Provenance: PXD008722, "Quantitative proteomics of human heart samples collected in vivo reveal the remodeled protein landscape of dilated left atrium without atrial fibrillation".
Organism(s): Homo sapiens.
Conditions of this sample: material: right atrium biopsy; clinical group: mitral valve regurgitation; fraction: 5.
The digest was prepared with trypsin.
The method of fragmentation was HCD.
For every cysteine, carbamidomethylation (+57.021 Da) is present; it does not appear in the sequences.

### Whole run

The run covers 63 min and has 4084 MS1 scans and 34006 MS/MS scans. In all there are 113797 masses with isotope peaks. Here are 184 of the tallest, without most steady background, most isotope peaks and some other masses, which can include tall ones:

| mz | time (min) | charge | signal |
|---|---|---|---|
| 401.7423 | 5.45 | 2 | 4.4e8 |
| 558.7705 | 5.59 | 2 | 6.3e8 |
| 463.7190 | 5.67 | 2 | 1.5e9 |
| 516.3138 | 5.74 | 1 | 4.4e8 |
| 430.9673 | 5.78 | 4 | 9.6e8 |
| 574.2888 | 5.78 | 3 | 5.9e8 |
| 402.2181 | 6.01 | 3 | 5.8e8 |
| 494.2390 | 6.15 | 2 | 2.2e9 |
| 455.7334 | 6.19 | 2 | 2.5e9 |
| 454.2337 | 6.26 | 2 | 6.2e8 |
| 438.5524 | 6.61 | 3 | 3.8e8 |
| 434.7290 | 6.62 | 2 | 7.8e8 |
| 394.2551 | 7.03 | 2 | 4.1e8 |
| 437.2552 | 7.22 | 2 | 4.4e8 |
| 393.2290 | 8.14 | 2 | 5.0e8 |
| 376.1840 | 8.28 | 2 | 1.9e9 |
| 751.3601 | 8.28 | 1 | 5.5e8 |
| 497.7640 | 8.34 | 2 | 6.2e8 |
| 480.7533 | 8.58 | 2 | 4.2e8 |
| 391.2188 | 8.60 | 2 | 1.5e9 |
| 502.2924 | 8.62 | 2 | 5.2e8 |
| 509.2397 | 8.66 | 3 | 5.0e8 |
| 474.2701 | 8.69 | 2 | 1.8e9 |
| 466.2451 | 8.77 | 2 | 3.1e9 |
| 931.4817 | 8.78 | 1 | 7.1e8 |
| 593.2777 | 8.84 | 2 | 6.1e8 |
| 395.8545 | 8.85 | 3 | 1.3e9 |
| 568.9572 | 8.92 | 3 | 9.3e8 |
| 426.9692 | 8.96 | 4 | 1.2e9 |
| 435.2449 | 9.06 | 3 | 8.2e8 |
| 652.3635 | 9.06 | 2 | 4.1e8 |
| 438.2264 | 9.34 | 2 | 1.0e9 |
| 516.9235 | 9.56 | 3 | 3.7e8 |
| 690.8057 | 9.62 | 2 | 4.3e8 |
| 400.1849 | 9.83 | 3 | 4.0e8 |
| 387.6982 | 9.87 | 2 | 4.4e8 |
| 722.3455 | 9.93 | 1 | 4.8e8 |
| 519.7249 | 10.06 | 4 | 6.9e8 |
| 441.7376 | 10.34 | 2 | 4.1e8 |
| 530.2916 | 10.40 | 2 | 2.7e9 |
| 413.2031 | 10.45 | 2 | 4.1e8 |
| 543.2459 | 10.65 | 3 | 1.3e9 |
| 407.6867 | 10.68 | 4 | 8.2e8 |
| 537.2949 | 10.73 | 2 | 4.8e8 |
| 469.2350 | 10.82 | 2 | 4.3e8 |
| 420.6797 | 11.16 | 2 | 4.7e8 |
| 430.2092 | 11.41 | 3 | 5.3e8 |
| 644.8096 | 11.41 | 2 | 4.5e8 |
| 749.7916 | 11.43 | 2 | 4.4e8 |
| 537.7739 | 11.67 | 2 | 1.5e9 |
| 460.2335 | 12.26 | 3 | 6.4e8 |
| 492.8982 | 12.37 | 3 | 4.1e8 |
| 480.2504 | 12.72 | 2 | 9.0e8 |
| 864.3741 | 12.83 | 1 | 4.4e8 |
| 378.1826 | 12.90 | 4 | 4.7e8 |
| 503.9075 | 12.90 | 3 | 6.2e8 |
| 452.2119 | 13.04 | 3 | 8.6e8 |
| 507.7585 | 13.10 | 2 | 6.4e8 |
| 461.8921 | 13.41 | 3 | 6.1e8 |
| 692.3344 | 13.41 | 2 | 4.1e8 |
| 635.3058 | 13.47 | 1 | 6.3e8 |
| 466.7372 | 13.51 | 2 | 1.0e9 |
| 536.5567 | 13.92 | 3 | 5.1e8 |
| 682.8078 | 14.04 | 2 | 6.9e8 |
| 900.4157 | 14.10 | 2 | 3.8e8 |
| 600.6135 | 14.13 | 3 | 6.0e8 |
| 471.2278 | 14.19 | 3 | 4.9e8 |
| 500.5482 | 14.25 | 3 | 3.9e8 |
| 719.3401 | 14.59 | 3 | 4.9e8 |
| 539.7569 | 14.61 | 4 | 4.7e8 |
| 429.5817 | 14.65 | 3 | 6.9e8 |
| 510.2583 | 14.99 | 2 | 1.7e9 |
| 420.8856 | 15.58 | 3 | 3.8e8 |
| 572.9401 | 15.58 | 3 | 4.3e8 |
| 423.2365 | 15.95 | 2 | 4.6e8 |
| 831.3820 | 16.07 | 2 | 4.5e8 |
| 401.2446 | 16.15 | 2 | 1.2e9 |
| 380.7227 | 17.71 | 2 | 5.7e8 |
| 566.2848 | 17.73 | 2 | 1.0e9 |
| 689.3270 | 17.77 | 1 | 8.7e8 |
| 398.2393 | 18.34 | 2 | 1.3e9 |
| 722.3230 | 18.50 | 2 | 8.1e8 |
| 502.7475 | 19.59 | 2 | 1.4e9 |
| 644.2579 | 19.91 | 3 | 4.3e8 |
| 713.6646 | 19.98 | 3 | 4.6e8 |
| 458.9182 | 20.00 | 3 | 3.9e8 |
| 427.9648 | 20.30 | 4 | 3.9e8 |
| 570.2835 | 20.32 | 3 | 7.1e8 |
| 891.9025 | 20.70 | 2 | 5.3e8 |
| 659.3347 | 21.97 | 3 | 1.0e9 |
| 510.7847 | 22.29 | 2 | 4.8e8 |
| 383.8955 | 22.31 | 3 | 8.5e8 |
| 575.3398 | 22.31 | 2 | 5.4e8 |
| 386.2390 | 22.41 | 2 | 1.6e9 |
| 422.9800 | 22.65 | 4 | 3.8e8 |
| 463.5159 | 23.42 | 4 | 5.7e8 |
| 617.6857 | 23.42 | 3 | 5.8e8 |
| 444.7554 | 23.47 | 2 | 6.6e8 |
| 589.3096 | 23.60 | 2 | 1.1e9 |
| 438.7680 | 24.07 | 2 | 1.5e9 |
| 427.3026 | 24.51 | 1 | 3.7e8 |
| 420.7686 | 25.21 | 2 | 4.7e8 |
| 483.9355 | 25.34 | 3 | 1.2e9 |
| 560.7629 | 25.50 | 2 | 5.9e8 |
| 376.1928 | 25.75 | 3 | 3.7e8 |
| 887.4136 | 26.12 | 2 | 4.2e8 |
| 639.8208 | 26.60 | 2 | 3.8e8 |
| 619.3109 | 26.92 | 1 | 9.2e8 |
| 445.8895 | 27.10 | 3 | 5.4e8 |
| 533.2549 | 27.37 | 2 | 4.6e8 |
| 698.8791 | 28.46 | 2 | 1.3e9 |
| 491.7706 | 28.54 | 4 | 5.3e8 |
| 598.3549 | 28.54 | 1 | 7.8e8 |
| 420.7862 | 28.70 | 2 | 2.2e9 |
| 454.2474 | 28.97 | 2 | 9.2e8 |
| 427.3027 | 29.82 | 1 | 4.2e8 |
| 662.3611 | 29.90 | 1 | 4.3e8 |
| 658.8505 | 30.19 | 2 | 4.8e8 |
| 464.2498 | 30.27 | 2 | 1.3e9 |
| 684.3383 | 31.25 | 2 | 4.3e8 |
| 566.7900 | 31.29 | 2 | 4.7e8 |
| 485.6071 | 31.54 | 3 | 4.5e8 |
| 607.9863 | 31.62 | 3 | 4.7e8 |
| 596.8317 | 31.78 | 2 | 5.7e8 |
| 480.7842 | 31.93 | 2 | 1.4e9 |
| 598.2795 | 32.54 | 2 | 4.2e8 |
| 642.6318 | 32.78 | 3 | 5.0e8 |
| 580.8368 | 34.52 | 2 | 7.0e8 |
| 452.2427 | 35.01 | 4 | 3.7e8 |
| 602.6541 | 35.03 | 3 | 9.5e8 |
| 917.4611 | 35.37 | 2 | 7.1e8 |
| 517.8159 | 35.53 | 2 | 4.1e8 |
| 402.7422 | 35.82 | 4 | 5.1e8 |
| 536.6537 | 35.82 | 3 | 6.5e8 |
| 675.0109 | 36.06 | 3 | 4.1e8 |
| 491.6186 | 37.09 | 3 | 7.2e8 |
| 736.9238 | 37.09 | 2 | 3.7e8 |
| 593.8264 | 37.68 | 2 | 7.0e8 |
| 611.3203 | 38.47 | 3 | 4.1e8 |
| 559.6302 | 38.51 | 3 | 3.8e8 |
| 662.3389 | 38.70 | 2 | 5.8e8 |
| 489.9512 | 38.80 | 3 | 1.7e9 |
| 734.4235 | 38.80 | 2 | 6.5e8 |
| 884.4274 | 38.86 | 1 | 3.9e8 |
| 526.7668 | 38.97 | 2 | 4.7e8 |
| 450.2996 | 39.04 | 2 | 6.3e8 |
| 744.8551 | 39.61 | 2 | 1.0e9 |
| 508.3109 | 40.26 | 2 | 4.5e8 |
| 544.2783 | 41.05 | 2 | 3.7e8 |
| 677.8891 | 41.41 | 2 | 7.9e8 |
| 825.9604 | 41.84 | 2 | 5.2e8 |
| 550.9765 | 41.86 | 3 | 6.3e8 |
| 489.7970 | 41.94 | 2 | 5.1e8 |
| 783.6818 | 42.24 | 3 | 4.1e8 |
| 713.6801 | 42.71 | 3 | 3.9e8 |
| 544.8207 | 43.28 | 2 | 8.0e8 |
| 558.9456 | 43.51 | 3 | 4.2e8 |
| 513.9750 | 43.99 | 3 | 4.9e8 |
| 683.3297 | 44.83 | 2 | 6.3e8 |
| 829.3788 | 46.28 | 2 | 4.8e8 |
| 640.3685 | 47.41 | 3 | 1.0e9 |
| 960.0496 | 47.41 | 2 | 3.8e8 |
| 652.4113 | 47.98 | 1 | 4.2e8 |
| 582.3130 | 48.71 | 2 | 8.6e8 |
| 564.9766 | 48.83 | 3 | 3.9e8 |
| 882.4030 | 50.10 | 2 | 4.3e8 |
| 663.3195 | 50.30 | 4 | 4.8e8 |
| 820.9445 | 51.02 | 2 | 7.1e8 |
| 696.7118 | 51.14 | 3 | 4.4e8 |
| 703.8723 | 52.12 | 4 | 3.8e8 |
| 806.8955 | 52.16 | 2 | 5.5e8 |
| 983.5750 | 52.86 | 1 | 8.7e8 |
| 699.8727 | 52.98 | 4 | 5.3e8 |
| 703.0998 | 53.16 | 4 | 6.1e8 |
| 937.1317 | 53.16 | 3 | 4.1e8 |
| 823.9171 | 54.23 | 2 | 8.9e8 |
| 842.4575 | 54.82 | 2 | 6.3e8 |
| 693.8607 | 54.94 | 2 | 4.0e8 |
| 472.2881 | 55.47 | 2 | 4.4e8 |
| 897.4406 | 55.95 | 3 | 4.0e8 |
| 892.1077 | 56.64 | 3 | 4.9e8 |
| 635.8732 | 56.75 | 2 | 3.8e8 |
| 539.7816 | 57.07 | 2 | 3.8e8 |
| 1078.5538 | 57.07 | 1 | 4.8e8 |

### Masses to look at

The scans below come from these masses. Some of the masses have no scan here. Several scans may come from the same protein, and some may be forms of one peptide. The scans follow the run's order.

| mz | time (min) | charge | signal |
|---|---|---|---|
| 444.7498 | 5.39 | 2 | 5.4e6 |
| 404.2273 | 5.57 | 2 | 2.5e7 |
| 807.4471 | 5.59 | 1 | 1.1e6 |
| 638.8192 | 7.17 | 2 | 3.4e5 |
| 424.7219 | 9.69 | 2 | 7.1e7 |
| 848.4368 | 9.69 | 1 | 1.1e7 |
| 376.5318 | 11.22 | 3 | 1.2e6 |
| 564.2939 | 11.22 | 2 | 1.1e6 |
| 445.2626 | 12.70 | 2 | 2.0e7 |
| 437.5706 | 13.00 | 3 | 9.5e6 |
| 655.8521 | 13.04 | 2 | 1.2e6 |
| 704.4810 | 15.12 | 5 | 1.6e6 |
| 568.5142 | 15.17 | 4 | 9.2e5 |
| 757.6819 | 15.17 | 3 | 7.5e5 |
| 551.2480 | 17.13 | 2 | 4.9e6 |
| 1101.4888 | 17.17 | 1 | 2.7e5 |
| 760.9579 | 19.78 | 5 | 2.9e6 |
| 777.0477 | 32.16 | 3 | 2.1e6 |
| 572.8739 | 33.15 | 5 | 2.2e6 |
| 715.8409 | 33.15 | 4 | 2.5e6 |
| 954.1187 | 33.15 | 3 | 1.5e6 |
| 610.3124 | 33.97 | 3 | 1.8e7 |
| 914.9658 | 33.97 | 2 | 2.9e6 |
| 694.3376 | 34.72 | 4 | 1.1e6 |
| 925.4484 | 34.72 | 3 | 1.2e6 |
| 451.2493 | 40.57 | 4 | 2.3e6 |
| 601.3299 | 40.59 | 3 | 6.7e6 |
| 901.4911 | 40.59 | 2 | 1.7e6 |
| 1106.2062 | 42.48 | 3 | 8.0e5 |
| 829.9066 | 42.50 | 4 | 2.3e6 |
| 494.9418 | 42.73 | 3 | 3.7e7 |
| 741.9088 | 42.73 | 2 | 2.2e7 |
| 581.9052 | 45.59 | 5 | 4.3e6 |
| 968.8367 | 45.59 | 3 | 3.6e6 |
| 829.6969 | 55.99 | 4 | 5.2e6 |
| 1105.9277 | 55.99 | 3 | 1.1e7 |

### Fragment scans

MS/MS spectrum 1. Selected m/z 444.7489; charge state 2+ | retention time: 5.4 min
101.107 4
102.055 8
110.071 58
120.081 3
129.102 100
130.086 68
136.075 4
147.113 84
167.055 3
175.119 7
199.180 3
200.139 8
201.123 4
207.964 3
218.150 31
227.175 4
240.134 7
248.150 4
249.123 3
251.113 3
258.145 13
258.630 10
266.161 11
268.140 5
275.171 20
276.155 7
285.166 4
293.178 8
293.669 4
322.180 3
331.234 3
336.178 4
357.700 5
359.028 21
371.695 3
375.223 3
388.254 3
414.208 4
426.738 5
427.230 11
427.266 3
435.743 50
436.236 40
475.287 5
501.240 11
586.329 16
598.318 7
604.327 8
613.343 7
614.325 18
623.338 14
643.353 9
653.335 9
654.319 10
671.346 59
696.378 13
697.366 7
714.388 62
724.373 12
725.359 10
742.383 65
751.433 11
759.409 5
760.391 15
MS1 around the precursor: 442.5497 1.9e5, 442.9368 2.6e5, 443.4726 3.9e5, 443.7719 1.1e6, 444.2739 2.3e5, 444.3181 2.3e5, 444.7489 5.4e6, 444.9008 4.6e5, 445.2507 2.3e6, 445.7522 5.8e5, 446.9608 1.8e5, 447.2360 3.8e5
Plausible peptides:
- QRESLGAK: 0.99
Assignments:
y1	147.11
y2	218.15
y3	275.17
y4	388.25
y5	475.29
y6	604.33
b2	285.17
b3	414.21
b4	501.24
b5	614.33
b6	671.35
b6^2	336.18
b7	742.38
b7^2	371.70
y1-H2O	129.10
y1-NH3	130.09
y2-H2O	200.14
y2-NH3	201.12
y3-NH3	258.15
b2-NH3	268.14
b6-H2O	653.34
b6-NH3	654.32
b7-H2O	724.37
b7-NH3	725.36
a5	586.33
a6	643.35
a7	714.39
p-H2O^2	435.74
p-NH3^2	436.24
immonium K	101.11
immonium E	102.06

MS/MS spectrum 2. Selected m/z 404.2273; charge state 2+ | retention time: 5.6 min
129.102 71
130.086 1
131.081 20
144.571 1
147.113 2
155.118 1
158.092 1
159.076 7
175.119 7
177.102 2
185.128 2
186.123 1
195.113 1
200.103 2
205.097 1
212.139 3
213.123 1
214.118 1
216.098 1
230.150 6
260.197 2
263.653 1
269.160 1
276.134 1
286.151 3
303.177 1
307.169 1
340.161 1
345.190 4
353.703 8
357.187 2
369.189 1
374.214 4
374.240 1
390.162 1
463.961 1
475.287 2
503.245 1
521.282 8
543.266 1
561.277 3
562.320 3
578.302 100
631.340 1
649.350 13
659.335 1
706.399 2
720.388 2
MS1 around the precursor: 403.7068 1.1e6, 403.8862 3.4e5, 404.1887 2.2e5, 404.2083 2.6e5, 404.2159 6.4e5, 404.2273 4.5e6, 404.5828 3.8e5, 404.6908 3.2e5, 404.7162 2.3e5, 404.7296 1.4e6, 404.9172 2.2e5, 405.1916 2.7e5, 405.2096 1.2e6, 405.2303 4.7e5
Plausible peptides:
- TKGFAQR: 0.99
Assignments:
y1	175.12
y2	303.18
y3	374.21
y4	521.28
y5	578.30
y6	706.40
y6^2	353.70
b2	230.15
y1-NH3	158.09
y2-NH3	286.15
y3-NH3	357.19
y5-NH3	561.28
y6-NH3^2	345.19
b2-H2O	212.14
b2-NH3	213.12
b3-H2O	269.16
internal-GF-CO	177.10
internal-KG	186.12
internal-AQ	200.10
internal-GF	205.10
internal-GFA	276.13

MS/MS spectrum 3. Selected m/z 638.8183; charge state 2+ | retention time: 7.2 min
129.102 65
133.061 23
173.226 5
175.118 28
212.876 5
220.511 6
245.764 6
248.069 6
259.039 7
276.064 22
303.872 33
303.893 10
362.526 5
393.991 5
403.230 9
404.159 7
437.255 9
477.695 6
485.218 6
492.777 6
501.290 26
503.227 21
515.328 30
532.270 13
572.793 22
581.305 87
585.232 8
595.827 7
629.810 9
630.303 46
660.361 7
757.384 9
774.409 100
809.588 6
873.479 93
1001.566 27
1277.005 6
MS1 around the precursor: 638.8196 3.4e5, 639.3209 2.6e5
Plausible peptides:
- DCKVNKEVER: 0.99
Assignments:
y1	175.12
y3	403.23
y4	532.27
y5	660.36
y6	774.41
y7	873.48
y8	1001.57
y8^2	501.29
y9^2	581.31
b2	276.06
b3	404.16
b4	503.23
y6-NH3	757.38
y8-NH3^2	492.78
y9-NH3^2	572.79
b4-H2O	485.22
a2	248.07
p-H2O^2	629.81
p-NH3^2	630.30

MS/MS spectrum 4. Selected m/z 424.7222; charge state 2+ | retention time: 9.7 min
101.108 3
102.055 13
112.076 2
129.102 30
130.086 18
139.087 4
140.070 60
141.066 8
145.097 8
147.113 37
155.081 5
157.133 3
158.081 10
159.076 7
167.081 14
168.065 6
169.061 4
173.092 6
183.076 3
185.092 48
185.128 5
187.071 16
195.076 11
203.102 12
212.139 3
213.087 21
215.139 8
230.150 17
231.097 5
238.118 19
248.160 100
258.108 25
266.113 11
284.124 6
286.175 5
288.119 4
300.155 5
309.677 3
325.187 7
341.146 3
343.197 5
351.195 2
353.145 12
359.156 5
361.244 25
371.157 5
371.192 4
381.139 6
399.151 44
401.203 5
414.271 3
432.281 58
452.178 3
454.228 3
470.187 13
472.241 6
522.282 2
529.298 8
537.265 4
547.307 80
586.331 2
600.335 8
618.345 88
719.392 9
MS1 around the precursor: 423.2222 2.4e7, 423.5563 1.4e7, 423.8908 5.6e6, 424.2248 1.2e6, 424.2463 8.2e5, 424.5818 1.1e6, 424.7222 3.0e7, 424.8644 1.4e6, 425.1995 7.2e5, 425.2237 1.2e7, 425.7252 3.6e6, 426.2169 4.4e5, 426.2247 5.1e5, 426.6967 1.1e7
Plausible peptides:
- ETADAITK: 0.99
Assignments:
y1	147.11
y2	248.16
y3	361.24
y4	432.28
y5	547.31
y6	618.35
y6^2	309.68
y7	719.39
b2	231.10
y1-H2O	129.10
y1-NH3	130.09
y2-H2O	230.15
y4-H2O	414.27
y5-H2O	529.30
y6-H2O	600.34
y7-H2O^2	351.20
b2-H2O	213.09
b3-H2O	284.12
b4-H2O	399.15
b5-H2O	470.19
a1	102.06
a2	203.10
internal-TA-CO	145.10
internal-TA-H2O	155.08
internal-AI-CO	157.13
internal-AD-CO	159.08
internal-TA	173.09
internal-AI	185.13
internal-AD	187.07
internal-IT	215.14
internal-ADA	258.11
internal-AIT	286.18
internal-TAD	288.12
internal-DAI	300.16
internal-TADA	359.16
internal-ADAI	371.19
internal-DAIT	401.20
immonium K	101.11

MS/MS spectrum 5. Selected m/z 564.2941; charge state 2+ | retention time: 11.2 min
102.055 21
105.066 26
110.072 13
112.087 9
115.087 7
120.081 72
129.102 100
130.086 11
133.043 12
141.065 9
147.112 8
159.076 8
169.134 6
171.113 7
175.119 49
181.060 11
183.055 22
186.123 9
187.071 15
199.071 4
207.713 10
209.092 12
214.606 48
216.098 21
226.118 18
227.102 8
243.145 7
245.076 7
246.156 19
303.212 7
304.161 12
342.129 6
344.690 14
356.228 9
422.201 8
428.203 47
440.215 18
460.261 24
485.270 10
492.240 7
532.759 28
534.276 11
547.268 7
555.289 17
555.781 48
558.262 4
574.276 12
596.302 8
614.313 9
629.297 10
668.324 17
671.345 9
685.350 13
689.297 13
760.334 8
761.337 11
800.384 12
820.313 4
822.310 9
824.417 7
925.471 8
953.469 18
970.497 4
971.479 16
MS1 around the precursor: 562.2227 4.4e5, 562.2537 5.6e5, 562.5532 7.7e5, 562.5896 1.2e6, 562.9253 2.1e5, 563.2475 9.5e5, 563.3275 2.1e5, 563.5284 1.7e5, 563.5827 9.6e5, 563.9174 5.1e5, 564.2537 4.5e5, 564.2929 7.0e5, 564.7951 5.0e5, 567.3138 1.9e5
Plausible peptides:
- [-17.0265]-QAKELDRER: 0.98
Assignments:
y1	175.12
y2	304.16
y3	460.26
y5^2	344.69
b4	440.22
b6	668.32
b7	824.42
b8	953.47
y4-NH3	558.26
y5-NH3	671.35
y6-NH3	800.38
b4-H2O	422.20
a8	925.47
p-H2O^2	555.29
p-NH3^2	555.78
immonium E	102.06
immonium R-NH3	112.09

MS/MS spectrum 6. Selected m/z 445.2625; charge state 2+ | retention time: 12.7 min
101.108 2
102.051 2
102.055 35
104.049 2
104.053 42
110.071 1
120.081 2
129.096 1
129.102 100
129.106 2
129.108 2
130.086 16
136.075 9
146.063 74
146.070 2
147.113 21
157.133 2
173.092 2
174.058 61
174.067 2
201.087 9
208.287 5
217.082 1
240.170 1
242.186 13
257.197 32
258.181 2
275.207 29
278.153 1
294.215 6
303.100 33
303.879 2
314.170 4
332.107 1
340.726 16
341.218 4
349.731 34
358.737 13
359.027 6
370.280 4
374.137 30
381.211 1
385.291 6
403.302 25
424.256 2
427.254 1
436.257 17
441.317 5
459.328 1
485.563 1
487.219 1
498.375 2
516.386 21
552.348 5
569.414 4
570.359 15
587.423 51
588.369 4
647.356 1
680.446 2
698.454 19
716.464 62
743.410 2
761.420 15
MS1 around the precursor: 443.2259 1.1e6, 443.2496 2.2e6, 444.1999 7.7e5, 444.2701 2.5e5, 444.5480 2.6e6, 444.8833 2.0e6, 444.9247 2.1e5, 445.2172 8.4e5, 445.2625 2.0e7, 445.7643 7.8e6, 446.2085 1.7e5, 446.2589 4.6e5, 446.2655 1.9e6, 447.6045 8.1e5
Plausible peptides:
- [+42.0106]-MEAIKKK: 0.99
Assignments:
y1	147.11
y2	275.21
y3	403.30
y4	516.39
y5	587.42
y5^2	294.22
y6	716.46
y6^2	358.74
b1	174.06
b2	303.10
b3	374.14
b4	487.22
b6	743.41
y1-H2O	129.10
y1-NH3	130.09
y2-H2O	257.20
y2-NH3	258.18
y3-H2O	385.29
y4-H2O	498.38
y6-H2O	698.45
y6-H2O^2	349.73
a1	146.06
p-H2O^2	436.26
internal-EA-CO	173.09
internal-EA	201.09
internal-IK	242.19
internal-EAI	314.17
internal-IKK	370.28
internal-AIKK	441.32
immonium K	101.11
immonium E	102.06
immonium M	104.05

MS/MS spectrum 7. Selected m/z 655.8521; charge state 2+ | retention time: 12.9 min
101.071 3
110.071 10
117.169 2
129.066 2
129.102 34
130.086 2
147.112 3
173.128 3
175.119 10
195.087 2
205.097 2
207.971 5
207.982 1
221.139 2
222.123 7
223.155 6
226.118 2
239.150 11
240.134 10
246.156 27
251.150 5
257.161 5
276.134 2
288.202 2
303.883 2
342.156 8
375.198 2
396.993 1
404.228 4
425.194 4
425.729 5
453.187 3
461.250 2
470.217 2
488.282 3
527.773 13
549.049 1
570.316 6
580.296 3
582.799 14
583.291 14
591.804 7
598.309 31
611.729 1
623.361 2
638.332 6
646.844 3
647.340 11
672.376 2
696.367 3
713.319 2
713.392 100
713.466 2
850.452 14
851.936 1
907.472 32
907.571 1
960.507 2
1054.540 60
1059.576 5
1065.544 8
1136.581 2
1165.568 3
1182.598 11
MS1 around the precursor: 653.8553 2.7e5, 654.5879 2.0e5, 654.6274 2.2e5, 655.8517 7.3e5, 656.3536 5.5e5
Plausible peptides:
- KQFGHPQIEAR: 0.99
Assignments:
y1	175.12
y2	246.16
y3	375.20
y4	488.28
y6	713.39
y7	850.45
y7^2	425.73
y8	907.47
y9	1054.54
y9^2	527.77
y10	1182.60
y10^2	591.80
b2	257.16
b3	404.23
b4	461.25
b5	598.31
b9	1065.54
b10	1136.58
y6-NH3	696.37
y10-NH3	1165.57
y10-H2O^2	582.80
y10-NH3^2	583.29
b2-H2O	239.15
b2-NH3	240.13
b5-H2O	580.30
a5	570.32
p-H2O^2	646.84
p-NH3^2	647.34
internal-GH	195.09
internal-FG	205.10
internal-PQ	226.12
internal-QF	276.13
internal-FGH	342.16
internal-QFGH	470.22
immonium Q	101.07
immonium H	110.07

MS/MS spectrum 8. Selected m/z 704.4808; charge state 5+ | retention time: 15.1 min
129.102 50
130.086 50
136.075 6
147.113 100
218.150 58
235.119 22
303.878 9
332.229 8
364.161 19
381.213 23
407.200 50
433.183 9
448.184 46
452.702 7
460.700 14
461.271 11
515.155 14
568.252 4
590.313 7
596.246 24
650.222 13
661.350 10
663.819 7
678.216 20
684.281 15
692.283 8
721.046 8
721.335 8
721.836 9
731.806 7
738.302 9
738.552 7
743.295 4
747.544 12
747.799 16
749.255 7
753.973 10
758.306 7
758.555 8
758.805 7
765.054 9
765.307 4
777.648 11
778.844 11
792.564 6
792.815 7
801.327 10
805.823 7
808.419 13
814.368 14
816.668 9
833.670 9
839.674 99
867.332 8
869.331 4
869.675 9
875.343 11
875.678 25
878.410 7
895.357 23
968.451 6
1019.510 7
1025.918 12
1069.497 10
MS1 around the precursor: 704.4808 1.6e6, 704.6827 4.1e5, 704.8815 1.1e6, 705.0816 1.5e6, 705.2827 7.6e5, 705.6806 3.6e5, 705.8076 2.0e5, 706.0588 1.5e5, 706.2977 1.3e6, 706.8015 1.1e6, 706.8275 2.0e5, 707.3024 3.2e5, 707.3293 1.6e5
Plausible peptides: no confident match

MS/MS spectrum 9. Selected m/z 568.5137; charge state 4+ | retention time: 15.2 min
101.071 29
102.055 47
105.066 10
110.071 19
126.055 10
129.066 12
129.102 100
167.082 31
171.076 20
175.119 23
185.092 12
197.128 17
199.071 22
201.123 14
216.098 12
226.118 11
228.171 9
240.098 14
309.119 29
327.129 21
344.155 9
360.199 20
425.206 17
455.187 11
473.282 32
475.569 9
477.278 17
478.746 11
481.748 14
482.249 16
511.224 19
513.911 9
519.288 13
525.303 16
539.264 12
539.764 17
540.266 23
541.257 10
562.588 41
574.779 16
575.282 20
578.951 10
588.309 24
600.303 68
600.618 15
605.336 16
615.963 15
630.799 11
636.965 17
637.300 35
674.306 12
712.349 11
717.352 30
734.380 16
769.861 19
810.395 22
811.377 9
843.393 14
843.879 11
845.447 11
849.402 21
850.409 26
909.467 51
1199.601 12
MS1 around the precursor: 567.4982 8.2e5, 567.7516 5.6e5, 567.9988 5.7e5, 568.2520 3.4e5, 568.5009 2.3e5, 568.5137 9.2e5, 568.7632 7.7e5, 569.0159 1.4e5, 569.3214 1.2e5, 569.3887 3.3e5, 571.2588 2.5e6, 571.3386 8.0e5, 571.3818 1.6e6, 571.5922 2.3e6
Plausible peptides:
- ESQQLM[+15.9949]DSHPEQKEDIGQR: 0.99
Assignments:
y1	175.12
y3	360.20
y4	473.28
y5	588.31
y6	717.35
y7	845.45
y10	1199.60
y10^2	600.30
y12^2	712.35
y13^2	769.86
y14^3	562.59
y8-NH3^2	478.75
b2-H2O	199.07
b3-H2O	327.13
b4-H2O	455.19
a1	102.06
internal-SQQ	344.16
immonium Q	101.07
immonium H	110.07

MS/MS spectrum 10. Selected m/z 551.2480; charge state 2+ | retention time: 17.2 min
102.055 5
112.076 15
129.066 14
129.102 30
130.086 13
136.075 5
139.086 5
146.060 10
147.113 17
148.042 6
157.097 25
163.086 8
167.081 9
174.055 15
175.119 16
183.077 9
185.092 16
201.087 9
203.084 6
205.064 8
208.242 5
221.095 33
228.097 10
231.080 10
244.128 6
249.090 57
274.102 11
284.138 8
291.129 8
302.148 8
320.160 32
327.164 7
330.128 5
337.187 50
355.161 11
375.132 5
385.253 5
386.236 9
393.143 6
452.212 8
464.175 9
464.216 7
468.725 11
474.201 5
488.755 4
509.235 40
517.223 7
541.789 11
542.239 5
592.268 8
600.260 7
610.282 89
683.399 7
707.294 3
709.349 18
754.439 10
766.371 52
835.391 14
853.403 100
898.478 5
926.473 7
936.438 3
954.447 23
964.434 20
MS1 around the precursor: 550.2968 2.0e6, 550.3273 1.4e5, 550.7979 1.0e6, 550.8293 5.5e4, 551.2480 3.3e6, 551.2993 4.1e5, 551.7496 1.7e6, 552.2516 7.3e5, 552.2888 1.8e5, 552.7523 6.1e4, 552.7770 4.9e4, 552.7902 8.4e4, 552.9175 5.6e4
Plausible peptides:
- M[+15.9949]TSGVTGDW[+3.9949]K: 0.90
Assignments:
y1	147.11
y2	337.19
y3	452.21
y4	509.24
y5	610.28
y6	709.35
y7	766.37
y8	853.40
y9	954.45
b2	249.09
b4	393.14
y1-H2O	129.10
y1-NH3	130.09
y2-NH3	320.16
y5-H2O	592.27
y8-H2O	835.39
y9-H2O	936.44
y9-H2O^2	468.73
b2-CH4SO	185.09
b2-H2O	231.08
b4-H2O	375.13
b5-H2O	474.20
a2	221.10
p-H2O^2	542.24
internal-GV	157.10
internal-SGV	244.13
internal-TGD	274.10
internal-TGDW[+3.9949]	464.18

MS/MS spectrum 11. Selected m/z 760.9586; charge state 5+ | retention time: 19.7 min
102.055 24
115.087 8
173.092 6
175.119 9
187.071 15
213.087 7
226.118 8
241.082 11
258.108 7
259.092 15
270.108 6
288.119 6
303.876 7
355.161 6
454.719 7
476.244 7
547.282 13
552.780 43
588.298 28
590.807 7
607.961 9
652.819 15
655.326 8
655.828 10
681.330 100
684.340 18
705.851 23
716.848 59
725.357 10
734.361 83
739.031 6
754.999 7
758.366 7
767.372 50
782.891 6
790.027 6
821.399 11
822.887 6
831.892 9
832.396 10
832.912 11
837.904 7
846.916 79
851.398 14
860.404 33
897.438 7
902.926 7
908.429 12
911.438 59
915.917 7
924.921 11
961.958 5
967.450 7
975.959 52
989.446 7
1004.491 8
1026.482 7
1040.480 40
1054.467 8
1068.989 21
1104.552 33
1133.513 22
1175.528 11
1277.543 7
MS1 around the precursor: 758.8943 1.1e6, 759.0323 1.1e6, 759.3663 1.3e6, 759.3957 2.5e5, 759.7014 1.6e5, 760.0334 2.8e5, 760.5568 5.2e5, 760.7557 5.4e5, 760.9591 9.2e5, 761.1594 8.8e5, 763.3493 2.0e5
Plausible peptides:
- ERQIAERPAEETGPQEEEGETAGEAPVSHHAATER via the M+2 peak: 0.99
Assignments:
y1	175.12
y4	476.24
y5	547.28
y6	684.34
y7	821.40
y8	908.43
y8^2	454.72
y10	1104.55
y10^2	552.78
y11^2	588.30
y12^2	652.82
y13^2	681.33
y14^2	716.85
y15^2	767.37
y16^2	831.89
y17^2	860.40
y18^2	924.92
y19^2	989.45
b10^2	590.81
b11^2	655.33
b12^2	705.85
b13^2	734.36
b14^2	782.89
b15^2	846.92
b16^2	911.44
b16^3	607.96
b17^2	975.96
b18^2	1040.48
b19^2	1068.99
b20^2	1133.51
y15-H2O^2	758.37
y16-H2O^2	822.89
y17-H2O^2	851.40
y18-H2O^2	915.92
b13-H2O^2	725.36
b15-H2O^2	837.90
b16-NH3^2	902.93
b17-NH3^2	967.45
b21-NH3^2	1175.53
a1	102.06
internal-TA	173.09
internal-EG	187.07
internal-PQ	226.12
internal-EE-H2O	241.08
internal-QE	258.11
internal-EE	259.09
internal-ETG-H2O	270.11
internal-ETG	288.12
internal-PQE	355.16
b11^2 13C	655.83
y16^2 13C	832.40

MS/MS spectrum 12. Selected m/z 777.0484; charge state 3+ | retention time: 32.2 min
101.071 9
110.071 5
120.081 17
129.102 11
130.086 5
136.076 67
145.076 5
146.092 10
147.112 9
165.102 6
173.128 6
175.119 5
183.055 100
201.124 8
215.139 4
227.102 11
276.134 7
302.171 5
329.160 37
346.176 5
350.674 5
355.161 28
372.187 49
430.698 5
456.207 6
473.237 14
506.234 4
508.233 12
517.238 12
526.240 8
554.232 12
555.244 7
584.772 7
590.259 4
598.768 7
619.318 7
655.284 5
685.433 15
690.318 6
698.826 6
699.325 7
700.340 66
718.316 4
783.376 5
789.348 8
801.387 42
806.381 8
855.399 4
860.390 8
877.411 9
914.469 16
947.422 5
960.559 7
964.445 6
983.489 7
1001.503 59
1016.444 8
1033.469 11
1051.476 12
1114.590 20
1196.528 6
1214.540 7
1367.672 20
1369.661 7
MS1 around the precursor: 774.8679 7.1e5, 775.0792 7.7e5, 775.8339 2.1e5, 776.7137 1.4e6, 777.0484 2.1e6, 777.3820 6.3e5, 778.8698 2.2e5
Plausible peptides: none found

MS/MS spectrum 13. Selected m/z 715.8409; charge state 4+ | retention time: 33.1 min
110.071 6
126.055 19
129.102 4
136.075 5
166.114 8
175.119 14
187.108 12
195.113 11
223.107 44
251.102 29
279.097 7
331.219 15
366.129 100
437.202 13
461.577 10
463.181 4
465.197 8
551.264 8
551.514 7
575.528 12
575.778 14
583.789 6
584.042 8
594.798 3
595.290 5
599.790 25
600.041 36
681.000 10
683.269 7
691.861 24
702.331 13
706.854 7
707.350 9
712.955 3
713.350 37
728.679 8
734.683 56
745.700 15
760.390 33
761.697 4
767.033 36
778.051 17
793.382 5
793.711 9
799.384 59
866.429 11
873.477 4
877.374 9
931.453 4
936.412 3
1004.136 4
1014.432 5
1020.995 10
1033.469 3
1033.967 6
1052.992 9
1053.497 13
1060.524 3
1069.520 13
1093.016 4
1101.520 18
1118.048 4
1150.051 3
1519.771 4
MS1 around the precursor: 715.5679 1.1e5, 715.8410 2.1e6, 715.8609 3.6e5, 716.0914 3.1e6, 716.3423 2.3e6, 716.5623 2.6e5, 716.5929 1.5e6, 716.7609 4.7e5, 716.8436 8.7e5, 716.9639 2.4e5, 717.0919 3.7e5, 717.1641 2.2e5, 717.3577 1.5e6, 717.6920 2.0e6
Plausible peptides:
- SYDVPPPPM[+15.9949]EPDHPFYSNISKDRR: 0.90
Assignments:
y1	175.12
y2	331.22
y2^2	166.11
y11^2	691.86
y11^3	461.58
y12	1519.77
y12^2	760.39
y14^2	866.43
y17^2	1052.99
y17^3	702.33
y18^2	1101.52
y18^3	734.68
y19^2	1150.05
y19^3	767.03
y20^3	799.38
b2	251.10
b3	366.13
b4	465.20
y17-CH4SO^2	1021.00
y18-CH4SO^2	1069.52
y18-NH3^2	1093.02
y19-CH4SO^2	1118.05
a2	223.11
a4	437.20
internal-PP	195.11
internal-YD	279.10
internal-PPM[+15.9949]EPD	683.27
immonium H	110.07
immonium Y	136.08
y17^2 13C	1053.50

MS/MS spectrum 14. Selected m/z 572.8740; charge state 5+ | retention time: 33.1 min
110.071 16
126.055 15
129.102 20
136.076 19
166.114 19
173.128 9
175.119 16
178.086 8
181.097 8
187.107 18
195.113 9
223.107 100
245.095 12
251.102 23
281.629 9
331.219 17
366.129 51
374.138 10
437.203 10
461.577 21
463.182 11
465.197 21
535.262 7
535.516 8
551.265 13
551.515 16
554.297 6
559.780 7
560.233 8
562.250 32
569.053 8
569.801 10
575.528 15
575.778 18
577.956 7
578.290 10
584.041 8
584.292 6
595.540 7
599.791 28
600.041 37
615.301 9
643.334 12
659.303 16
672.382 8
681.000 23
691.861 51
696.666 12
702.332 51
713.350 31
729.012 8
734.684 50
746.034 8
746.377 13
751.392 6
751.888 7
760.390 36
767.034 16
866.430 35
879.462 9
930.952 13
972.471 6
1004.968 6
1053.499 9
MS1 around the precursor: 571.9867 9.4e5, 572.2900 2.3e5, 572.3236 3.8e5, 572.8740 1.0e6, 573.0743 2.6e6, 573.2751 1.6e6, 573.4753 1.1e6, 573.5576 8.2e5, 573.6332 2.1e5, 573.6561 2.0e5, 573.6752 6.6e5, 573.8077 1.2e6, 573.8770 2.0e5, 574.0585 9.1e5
Same neutral mass as scan 13, in a different charge state and at about the same time. Shared peaks include scan 13's y2^2, y11^2, y11^3, y12^2, y14^2, y17^3, y18^3 and y19^3.
Plausible peptides:
- SYDVPPPPM[+15.9949]EPDHPFYSNISKDRR: 0.99
Assignments:
y1	175.12
y2	331.22
y2^2	166.11
y9^2	569.80
y10^2	643.33
y11^2	691.86
y11^3	461.58
y12^2	760.39
y14^2	866.43
y14^3	577.96
y15^2	930.95
y17^3	702.33
y18^3	734.68
y19^3	767.03
b2	251.10
b3	366.13
b4	465.20
b5	562.25
b6	659.30
y12-H2O^2	751.39
a2	223.11
a4	437.20
internal-PP	195.11
internal-PM[+15.9949]	245.10
internal-PM[+15.9949]E	374.14
immonium H	110.07
immonium Y	136.08
y14^3 13C	578.29
y12-H2O^2 13C	751.89

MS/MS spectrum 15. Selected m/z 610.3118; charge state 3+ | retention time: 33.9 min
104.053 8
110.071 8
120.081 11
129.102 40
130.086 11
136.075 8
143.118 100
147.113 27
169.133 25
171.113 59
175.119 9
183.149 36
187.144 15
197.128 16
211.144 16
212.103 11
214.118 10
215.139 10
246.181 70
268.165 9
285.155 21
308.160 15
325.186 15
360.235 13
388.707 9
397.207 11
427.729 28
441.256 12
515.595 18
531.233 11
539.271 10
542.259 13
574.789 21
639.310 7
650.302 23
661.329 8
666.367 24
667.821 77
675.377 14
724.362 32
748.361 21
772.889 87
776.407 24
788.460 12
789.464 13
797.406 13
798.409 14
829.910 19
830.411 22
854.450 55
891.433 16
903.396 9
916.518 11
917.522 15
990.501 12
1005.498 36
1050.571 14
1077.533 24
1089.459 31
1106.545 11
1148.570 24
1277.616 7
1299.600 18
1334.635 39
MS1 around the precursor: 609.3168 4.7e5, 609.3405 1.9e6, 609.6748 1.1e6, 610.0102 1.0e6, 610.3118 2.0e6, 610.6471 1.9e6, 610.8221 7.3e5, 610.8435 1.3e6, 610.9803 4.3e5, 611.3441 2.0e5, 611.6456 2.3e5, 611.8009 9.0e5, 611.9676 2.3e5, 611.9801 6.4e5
Plausible peptides:
- AVNPLGEASVDCRVDVK: 0.99
Assignments:
y1	147.11
y2	246.18
y6	776.41
y6^2	388.71
y7	891.43
y8	990.50
y9	1077.53
y9^2	539.27
y10	1148.57
y10^2	574.79
y11	1277.62
y11^2	639.31
y12	1334.64
y12^2	667.82
y13^2	724.36
y14^2	772.89
y14^3	515.60
y15^2	829.91
b2	171.11
b3	285.16
y1-H2O	129.10
y1-NH3	130.09
a2	143.12
internal-PL-CO	183.15
internal-PL	211.14
internal-NP	212.10
internal-VN	214.12
internal-PLG	268.17
internal-NPL	325.19
internal-PLGE	397.21
internal-VDCR	531.23
y15^2 13C	830.41

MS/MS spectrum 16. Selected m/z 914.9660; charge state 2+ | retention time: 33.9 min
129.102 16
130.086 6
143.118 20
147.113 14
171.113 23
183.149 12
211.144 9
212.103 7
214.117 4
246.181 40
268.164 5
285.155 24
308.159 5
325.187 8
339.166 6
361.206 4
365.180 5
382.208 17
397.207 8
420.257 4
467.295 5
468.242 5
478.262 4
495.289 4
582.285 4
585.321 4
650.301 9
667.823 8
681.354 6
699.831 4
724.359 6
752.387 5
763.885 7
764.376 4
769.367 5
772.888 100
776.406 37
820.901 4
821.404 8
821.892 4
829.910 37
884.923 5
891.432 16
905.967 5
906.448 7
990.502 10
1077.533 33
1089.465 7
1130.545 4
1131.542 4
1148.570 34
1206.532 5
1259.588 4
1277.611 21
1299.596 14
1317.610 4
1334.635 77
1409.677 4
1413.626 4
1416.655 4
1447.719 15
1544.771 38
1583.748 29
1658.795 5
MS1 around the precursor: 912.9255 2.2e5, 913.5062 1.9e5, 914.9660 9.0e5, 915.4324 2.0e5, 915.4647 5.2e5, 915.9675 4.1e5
Same neutral mass as scan 15, in a different charge state and at about the same time. The peaks in common include that scan's y9, y10, y11, y12, y12^2, y13^2, y14^2 and y15^2.
Plausible peptides:
- AVNPLGEASVDCRVDVK: 0.99
Assignments:
y1	147.11
y2	246.18
y3	361.21
y6	776.41
y7	891.43
y8	990.50
y9	1077.53
y10	1148.57
y11	1277.61
y12	1334.64
y12^2	667.82
y13	1447.72
y13^2	724.36
y14	1544.77
y14^2	772.89
y15^2	829.91
b2	171.11
b3	285.16
b4	382.21
b5	495.29
b7	681.35
b8	752.39
b15	1583.75
y1-H2O	129.10
y1-NH3	130.09
y10-NH3	1131.54
y12-NH3	1317.61
y14-H2O^2	763.89
y14-NH3^2	764.38
y15-H2O^2	820.90
b4-NH3	365.18
b5-NH3	478.26
a2	143.12
a5	467.30
p-NH3^2	906.45
internal-PL-CO	183.15
internal-PL	211.14
internal-NP	212.10
internal-VN	214.12
internal-PLG	268.16
internal-NPL	325.19
internal-PLGE	397.21
internal-PLGEA	468.24

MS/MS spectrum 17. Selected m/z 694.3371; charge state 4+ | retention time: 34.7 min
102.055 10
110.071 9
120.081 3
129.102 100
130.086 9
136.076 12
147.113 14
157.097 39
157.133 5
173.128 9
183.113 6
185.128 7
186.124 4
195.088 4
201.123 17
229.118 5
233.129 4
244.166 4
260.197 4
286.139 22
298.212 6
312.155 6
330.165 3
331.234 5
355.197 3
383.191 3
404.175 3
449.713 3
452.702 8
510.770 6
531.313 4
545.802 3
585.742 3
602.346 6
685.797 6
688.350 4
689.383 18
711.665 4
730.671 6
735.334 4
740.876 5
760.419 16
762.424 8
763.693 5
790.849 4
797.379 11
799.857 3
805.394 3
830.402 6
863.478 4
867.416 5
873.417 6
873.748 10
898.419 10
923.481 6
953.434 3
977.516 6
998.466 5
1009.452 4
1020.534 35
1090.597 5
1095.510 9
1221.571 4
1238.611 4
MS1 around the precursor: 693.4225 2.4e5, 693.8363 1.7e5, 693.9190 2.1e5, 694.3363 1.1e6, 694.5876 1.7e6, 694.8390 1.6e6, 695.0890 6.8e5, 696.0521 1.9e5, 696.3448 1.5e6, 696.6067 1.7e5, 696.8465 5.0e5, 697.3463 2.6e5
Plausible peptides:
- GVEVTVGHEQEEGGKW[+31.9898]PYAGTAEAIK: 0.90
Assignments:
y1	147.11
y2	260.20
y3	331.23
y5	531.31
y7	689.38
y8	760.42
y9	923.48
y10	1020.53
y10^2	510.77
y11	1238.61
y14^2	740.88
y15^2	805.39
y18^2	998.47
y19^3	711.67
y20^2	1095.51
y20^3	730.67
y21^3	763.69
y22^3	797.38
y23^3	830.40
y24^3	873.42
b2	157.10
b3	286.14
y1-NH3	130.09
y11-NH3	1221.57
a2	129.10
internal-AI-CO	157.13
internal-VT-CO	173.13
internal-VT-H2O	183.11
internal-AI	185.13
internal-GK	186.12
internal-GH	195.09
internal-VT	201.12
internal-VE	229.12
internal-EVT-H2O	312.16
internal-EVT	330.17
immonium E	102.06
immonium H	110.07
immonium Y	136.08
y24^3 13C	873.75

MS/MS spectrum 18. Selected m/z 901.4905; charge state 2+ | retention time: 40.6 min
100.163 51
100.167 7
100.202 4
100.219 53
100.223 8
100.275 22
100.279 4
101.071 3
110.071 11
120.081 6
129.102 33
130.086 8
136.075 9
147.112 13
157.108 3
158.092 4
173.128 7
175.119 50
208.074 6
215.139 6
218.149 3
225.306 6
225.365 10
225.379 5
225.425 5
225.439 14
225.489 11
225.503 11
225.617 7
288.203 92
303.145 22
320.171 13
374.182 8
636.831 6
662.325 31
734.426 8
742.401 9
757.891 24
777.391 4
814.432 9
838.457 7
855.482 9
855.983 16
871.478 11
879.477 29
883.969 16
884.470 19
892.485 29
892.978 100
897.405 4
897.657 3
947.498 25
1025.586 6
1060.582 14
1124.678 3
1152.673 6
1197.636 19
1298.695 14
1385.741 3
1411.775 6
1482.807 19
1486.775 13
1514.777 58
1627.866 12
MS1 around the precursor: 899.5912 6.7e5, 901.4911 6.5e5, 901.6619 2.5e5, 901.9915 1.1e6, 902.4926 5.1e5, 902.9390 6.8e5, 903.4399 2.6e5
Plausible peptides:
- YRALTHLGICSLEIR: 0.99
Assignments:
y1	175.12
y2	288.20
y6	777.39
y8	947.50
y9	1060.58
y10	1197.64
y11	1298.70
y12	1411.78
y13	1482.81
b2	320.17
b6	742.40
b7	855.48
b9	1025.59
b11^2	636.83
b12	1385.74
b13	1514.78
b13^2	757.89
b14	1627.87
b14^2	814.43
y1-H2O	157.11
y1-NH3	158.09
b2-NH3	303.15
b3-NH3	374.18
b7-NH3	838.46
a13	1486.78
p-H2O^2	892.49
p-NH3^2	892.98
internal-LT	215.14
immonium H	110.07
immonium Y	136.08

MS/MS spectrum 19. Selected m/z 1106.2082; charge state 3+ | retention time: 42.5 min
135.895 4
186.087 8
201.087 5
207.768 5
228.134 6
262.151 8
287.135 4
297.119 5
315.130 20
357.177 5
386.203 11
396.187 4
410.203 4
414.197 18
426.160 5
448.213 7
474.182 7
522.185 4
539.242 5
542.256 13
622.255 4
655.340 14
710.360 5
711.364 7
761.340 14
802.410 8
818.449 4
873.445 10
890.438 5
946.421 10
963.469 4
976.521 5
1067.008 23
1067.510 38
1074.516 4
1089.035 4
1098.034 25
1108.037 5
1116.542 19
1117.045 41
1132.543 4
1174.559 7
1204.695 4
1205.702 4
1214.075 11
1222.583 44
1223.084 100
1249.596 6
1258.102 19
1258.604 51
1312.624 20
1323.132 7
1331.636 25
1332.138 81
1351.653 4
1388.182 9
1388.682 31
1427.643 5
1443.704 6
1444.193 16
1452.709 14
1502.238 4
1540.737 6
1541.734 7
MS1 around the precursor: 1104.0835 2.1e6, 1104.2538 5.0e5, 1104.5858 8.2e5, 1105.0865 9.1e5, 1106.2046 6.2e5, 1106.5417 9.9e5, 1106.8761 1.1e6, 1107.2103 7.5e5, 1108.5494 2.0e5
Plausible peptides:
- GGAEVQIFAPDVPQMHVIDHTKGQPSEGESR: 0.99
Assignments:
y2	262.15
y4	448.21
y7	761.34
y9	946.42
y10	1074.52
y12	1312.62
y13	1427.64
y19^2	1067.01
y20^2	1116.54
y22^2	1222.58
y23^2	1258.10
y24^2	1331.64
y25^2	1388.18
b3	186.09
b4	315.13
b5	414.20
b6	542.26
b7	655.34
b8	802.41
b9	873.45
b15	1540.74
y20-NH3^2	1108.04
y22-NH3^2	1214.08
y23-NH3^2	1249.60
y24-NH3^2	1323.13
y26-NH3^2	1443.70
b4-H2O	297.12
b5-H2O	396.19
b11-H2O	1067.51
a4	287.14
a5	386.20
internal-AE	201.09
internal-VQ	228.13
internal-EVQ	357.18
y20^2 13C	1117.05
y22^2 13C	1223.08
y23^2 13C	1258.60
b15 13C	1541.73

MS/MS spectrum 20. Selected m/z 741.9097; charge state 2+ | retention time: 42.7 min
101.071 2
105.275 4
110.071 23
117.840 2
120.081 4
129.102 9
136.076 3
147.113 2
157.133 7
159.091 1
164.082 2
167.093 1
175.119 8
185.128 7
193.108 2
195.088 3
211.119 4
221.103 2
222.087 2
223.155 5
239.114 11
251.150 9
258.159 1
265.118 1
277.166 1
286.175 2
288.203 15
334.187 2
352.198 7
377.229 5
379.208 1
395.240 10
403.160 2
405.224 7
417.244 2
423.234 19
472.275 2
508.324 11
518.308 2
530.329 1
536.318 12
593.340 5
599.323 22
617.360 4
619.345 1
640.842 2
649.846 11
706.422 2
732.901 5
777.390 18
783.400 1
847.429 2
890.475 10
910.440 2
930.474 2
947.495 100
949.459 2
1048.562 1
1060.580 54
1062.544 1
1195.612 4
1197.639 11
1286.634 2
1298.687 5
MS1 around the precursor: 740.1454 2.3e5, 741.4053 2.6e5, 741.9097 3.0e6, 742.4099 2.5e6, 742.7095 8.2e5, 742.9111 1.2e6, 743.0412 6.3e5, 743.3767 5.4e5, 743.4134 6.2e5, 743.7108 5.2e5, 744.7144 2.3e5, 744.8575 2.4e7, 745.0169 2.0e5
Against scan 18, the neutral mass is about 319.16 Da lighter. The peaks in common include that scan's y1, y2, y6, y8, y9, y10 and y11. Shifted by that mass: that scan's b6 to 423.23 (b4 here), b7 to 536.32 (b5 here), b9 to 706.42 (b7 here), b13 to 1195.61 (b11 here).
Plausible peptides:
- ALTHLGICSLEIR: 0.99
Assignments:
y1	175.12
y2	288.20
y3	417.24
y4	530.33
y5	617.36
y6	777.39
y7	890.48
y8	947.50
y9	1060.58
y10	1197.64
y10^2	599.32
y11	1298.69
y11^2	649.85
b2	185.13
b3	286.18
b4	423.23
b5	536.32
b6	593.34
b7	706.42
b11	1195.61
y8-NH3	930.47
y11-H2O^2	640.84
b4-H2O	405.22
b5-H2O	518.31
b10-H2O	1048.56
a2	157.13
a4	395.24
a5	508.32
p-H2O^2	732.90
internal-TH-CO	211.12
internal-TH-H2O	221.10
internal-HL-CO	223.16
internal-TH	239.11
internal-HL	251.15
internal-LTH-H2O	334.19
internal-LTH	352.20
immonium H	110.07

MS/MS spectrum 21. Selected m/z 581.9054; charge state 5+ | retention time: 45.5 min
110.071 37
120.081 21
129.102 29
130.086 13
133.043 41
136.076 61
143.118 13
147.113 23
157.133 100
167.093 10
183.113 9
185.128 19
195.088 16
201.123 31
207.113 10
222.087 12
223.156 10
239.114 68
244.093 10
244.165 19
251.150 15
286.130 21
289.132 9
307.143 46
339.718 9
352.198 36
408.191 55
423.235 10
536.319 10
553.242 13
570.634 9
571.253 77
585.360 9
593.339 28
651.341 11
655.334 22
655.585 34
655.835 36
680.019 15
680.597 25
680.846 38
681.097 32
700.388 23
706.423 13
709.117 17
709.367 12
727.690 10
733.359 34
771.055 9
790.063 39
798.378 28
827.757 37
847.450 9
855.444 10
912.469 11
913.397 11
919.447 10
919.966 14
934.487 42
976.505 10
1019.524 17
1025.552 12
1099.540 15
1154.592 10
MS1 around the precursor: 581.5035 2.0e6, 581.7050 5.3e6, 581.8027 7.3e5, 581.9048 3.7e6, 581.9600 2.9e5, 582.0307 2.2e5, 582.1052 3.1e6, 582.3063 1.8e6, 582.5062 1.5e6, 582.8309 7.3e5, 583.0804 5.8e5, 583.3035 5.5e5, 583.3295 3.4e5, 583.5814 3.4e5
Plausible peptides:
- ALTHLGICSLEIRKPGPFDGGIYTCK via the M+2 peak: 0.90
Assignments:
y1	147.11
y2	307.14
y3	408.19
y4	571.25
y4^2	286.13
y7	798.38
y18^2	1019.52
y18^3	680.02
y19^2	1099.54
y19^3	733.36
y20^3	771.06
y21^3	790.06
y22^3	827.76
b2	185.13
b4	423.24
b5	536.32
b6	593.34
b7	706.42
y1-H2O	129.10
y1-NH3	130.09
y2-H2O	289.13
y4-H2O	553.24
a2	157.13
internal-SL-H2O	183.11
internal-SL	201.12
internal-HL-CO	223.16
internal-TH	239.11
internal-HL	251.15
internal-LTH	352.20
immonium H	110.07
immonium F	120.08
immonium C(cam)	133.04
immonium Y	136.08

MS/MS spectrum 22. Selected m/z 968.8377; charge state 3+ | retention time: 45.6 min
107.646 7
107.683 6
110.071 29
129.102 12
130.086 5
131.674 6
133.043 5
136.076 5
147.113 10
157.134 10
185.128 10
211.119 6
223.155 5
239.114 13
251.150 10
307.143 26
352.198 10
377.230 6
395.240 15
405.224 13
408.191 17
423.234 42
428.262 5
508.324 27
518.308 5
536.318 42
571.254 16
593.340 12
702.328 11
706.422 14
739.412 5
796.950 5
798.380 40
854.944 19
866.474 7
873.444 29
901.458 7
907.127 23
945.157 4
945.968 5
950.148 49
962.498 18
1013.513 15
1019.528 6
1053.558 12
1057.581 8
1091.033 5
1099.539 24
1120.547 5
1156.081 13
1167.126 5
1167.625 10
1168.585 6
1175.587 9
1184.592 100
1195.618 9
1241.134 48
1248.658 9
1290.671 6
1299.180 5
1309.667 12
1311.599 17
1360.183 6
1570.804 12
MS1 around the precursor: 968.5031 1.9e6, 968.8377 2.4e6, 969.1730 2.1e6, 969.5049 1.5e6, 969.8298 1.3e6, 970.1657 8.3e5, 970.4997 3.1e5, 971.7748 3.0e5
Plausible peptides:
- ALTHLGICSLEIRKPGPFDGGIYTCK via the M+1 peak: 0.99
Assignments:
y1	147.11
y2	307.14
y3	408.19
y4	571.25
y7	798.38
y12	1311.60
y15^2	854.94
y18^2	1019.53
y19^2	1099.54
y20^2	1156.08
y21^2	1184.59
y22^2	1241.13
y23^2	1309.67
y23^3	873.44
y24^2	1360.18
y24^3	907.13
b2	185.13
b4	423.23
b5	536.32
b6	593.34
b7	706.42
b11	1195.62
b14^2	796.95
b19^2	1053.56
b22^2	1167.13
b23^2	1248.66
b24^2	1299.18
y1-H2O	129.10
y1-NH3	130.09
y19-NH3^2	1091.03
y21-H2O^2	1175.59
b4-H2O	405.22
b5-H2O	518.31
a2	157.13
a4	395.24
a5	508.32
a11	1167.63
p-H2O^3	962.50
internal-TH-CO	211.12
internal-HL-CO	223.16
internal-TH	239.11
internal-HL	251.15
internal-LTH	352.20
immonium H	110.07
immonium C(cam)	133.04
immonium Y	136.08

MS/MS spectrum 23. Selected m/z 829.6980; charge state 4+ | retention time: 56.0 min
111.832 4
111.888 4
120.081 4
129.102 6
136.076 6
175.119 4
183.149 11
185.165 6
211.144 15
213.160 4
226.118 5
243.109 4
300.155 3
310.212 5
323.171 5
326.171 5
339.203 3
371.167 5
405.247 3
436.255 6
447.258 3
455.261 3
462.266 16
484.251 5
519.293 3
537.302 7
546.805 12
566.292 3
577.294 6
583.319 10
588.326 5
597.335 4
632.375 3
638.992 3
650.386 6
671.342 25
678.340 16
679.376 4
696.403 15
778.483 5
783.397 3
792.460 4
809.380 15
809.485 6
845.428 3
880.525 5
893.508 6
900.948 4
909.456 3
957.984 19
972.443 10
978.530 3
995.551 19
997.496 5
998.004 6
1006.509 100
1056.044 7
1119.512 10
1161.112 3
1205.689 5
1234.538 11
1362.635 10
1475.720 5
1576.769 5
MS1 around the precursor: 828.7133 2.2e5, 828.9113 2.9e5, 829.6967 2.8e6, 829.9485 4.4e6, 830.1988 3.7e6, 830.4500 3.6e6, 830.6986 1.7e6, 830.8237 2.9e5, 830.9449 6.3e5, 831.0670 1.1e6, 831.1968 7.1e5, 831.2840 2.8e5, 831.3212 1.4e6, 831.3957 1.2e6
Plausible peptides:
- LVNQQLLADPLVPPQLTIKDFYMTDSISR: 0.99
Assignments:
y1	175.12
y4	462.27
y5	577.29
y6	678.34
y7	809.38
y8	972.44
y9	1119.51
y10	1234.54
y11	1362.64
y12	1475.72
y13	1576.77
y14^2	845.43
y15^2	909.46
y16^2	957.98
y16^3	638.99
y17^2	1006.51
y17^3	671.34
y18^2	1056.04
y20^2	1161.11
b2	213.16
b4	455.26
b5	583.32
b6	696.40
b7	809.49
b8	880.53
b9	995.55
b11	1205.69
y15-NH3^2	900.95
y17-H2O^2	997.50
y17-NH3^2	998.00
b5-NH3	566.29
b6-NH3	679.38
b7-NH3	792.46
b9-NH3	978.53
a2	185.17
internal-PL-CO	183.15
internal-PL	211.14
internal-PQ	226.12
internal-NQ	243.11
internal-LAD	300.16
internal-PLV	310.21
internal-PPQ	323.17
internal-DPL	326.17
internal-PQL	339.20
internal-NQQ	371.17
internal-PPQL	436.26
internal-NQQL	484.25
internal-PPQLT	537.30
internal-PLVPPQ	632.38
internal-PPQLTI	650.39
immonium F	120.08
immonium Y	136.08

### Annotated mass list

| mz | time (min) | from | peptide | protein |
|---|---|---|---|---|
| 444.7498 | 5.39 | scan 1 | QRESLGAK | DHTKD1 |
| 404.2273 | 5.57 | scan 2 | TKGFAQR | MYBPHL |
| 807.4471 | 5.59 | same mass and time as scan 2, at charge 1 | TKGFAQR | MYBPHL |
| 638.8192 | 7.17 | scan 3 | DCKVNKEVER | GATD3 |
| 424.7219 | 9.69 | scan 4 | ETADAITK | REEP5 |
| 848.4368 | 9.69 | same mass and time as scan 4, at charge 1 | ETADAITK | REEP5 |
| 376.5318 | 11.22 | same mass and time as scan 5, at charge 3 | [-17.0265]-QAKELDRER | CHCHD3 |
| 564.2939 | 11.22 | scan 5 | [-17.0265]-QAKELDRER | CHCHD3 |
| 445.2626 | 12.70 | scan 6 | [+42.0106]-MEAIKKK | TPM3 (or a close relative) |
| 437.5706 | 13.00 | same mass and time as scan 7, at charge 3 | KQFGHPQIEAR | SPTB |
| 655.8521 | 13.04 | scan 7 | KQFGHPQIEAR | SPTB |
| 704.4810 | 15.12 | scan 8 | unknown | - |
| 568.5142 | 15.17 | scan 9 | ESQQLM[+15.9949]DSHPEQKEDIGQR | SPTB |
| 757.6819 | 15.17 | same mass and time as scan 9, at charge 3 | ESQQLM[+15.9949]DSHPEQKEDIGQR | SPTB |
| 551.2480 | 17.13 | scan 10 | M[+15.9949]TSGVTGDW[+3.9949]K | NDUFS1 |
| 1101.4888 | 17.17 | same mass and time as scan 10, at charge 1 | M[+15.9949]TSGVTGDW[+3.9949]K | NDUFS1 |
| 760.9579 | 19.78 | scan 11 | ERQIAERPAEETGPQEEEGETAGEAPVSHHAATER via the M+2 peak | SPTB |
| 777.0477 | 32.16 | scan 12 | unknown | - |
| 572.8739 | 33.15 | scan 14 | SYDVPPPPM[+15.9949]EPDHPFYSNISKDRR | PGAM1 (or a close relative) |
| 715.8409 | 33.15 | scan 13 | SYDVPPPPM[+15.9949]EPDHPFYSNISKDRR | PGAM1 (or a close relative) |
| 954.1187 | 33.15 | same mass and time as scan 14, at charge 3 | SYDVPPPPM[+15.9949]EPDHPFYSNISKDRR | PGAM1 (or a close relative) |
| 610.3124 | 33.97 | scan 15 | AVNPLGEASVDCRVDVK | MYBPHL |
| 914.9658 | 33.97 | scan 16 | AVNPLGEASVDCRVDVK | MYBPHL |
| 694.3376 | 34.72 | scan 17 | GVEVTVGHEQEEGGKW[+31.9898]PYAGTAEAIK | GATD3 |
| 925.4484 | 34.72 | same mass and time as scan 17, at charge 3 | GVEVTVGHEQEEGGKW[+31.9898]PYAGTAEAIK | GATD3 |
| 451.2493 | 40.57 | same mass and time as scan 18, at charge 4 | YRALTHLGICSLEIR | MYBPHL |
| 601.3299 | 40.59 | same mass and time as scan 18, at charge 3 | YRALTHLGICSLEIR | MYBPHL |
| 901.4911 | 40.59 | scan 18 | YRALTHLGICSLEIR | MYBPHL |
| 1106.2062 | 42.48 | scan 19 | GGAEVQIFAPDVPQMHVIDHTKGQPSEGESR | GATD3 |
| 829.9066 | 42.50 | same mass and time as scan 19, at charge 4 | GGAEVQIFAPDVPQMHVIDHTKGQPSEGESR | GATD3 |
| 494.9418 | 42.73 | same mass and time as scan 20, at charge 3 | ALTHLGICSLEIR | MYBPHL |
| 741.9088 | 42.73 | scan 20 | ALTHLGICSLEIR | MYBPHL |
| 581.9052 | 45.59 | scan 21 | ALTHLGICSLEIRKPGPFDGGIYTCK via the M+2 peak | MYBPHL |
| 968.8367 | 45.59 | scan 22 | ALTHLGICSLEIRKPGPFDGGIYTCK via the M+1 peak | MYBPHL |
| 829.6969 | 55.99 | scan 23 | LVNQQLLADPLVPPQLTIKDFYMTDSISR | NDUFS1 |
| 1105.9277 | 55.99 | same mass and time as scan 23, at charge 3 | LVNQQLLADPLVPPQLTIKDFYMTDSISR | NDUFS1 |

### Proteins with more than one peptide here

- Scans 2, 15, 16, 18, 20, 21 and 22: 5 peptides of Myosin-binding protein H-like (MYBPHL, A2RUH7). These scans cover residues 249-255 and 307-351 of its 354 residues.
- Scans 3, 17 and 19: 3 peptides of Glutamine amidotransferase-like class 1 domain-containing protein 3, mitochondrial (GATD3, P0DPI2). These scans cover residues 73-103, 152-161 and 189-214 of its 268 residues.
- Scans 7, 9 and 11: 3 peptides of Spectrin beta chain, erythrocytic (SPTB, P11277). These scans cover residues 707-717, 1017-1035 and 2078-2112 of its 2137 residues.
- Scans 10 and 23: 2 peptides of NADH-ubiquinone oxidoreductase 75 kDa subunit, mitochondrial (NDUFS1, P28331). These scans cover residues 502-511 and 674-702 of its 727 residues.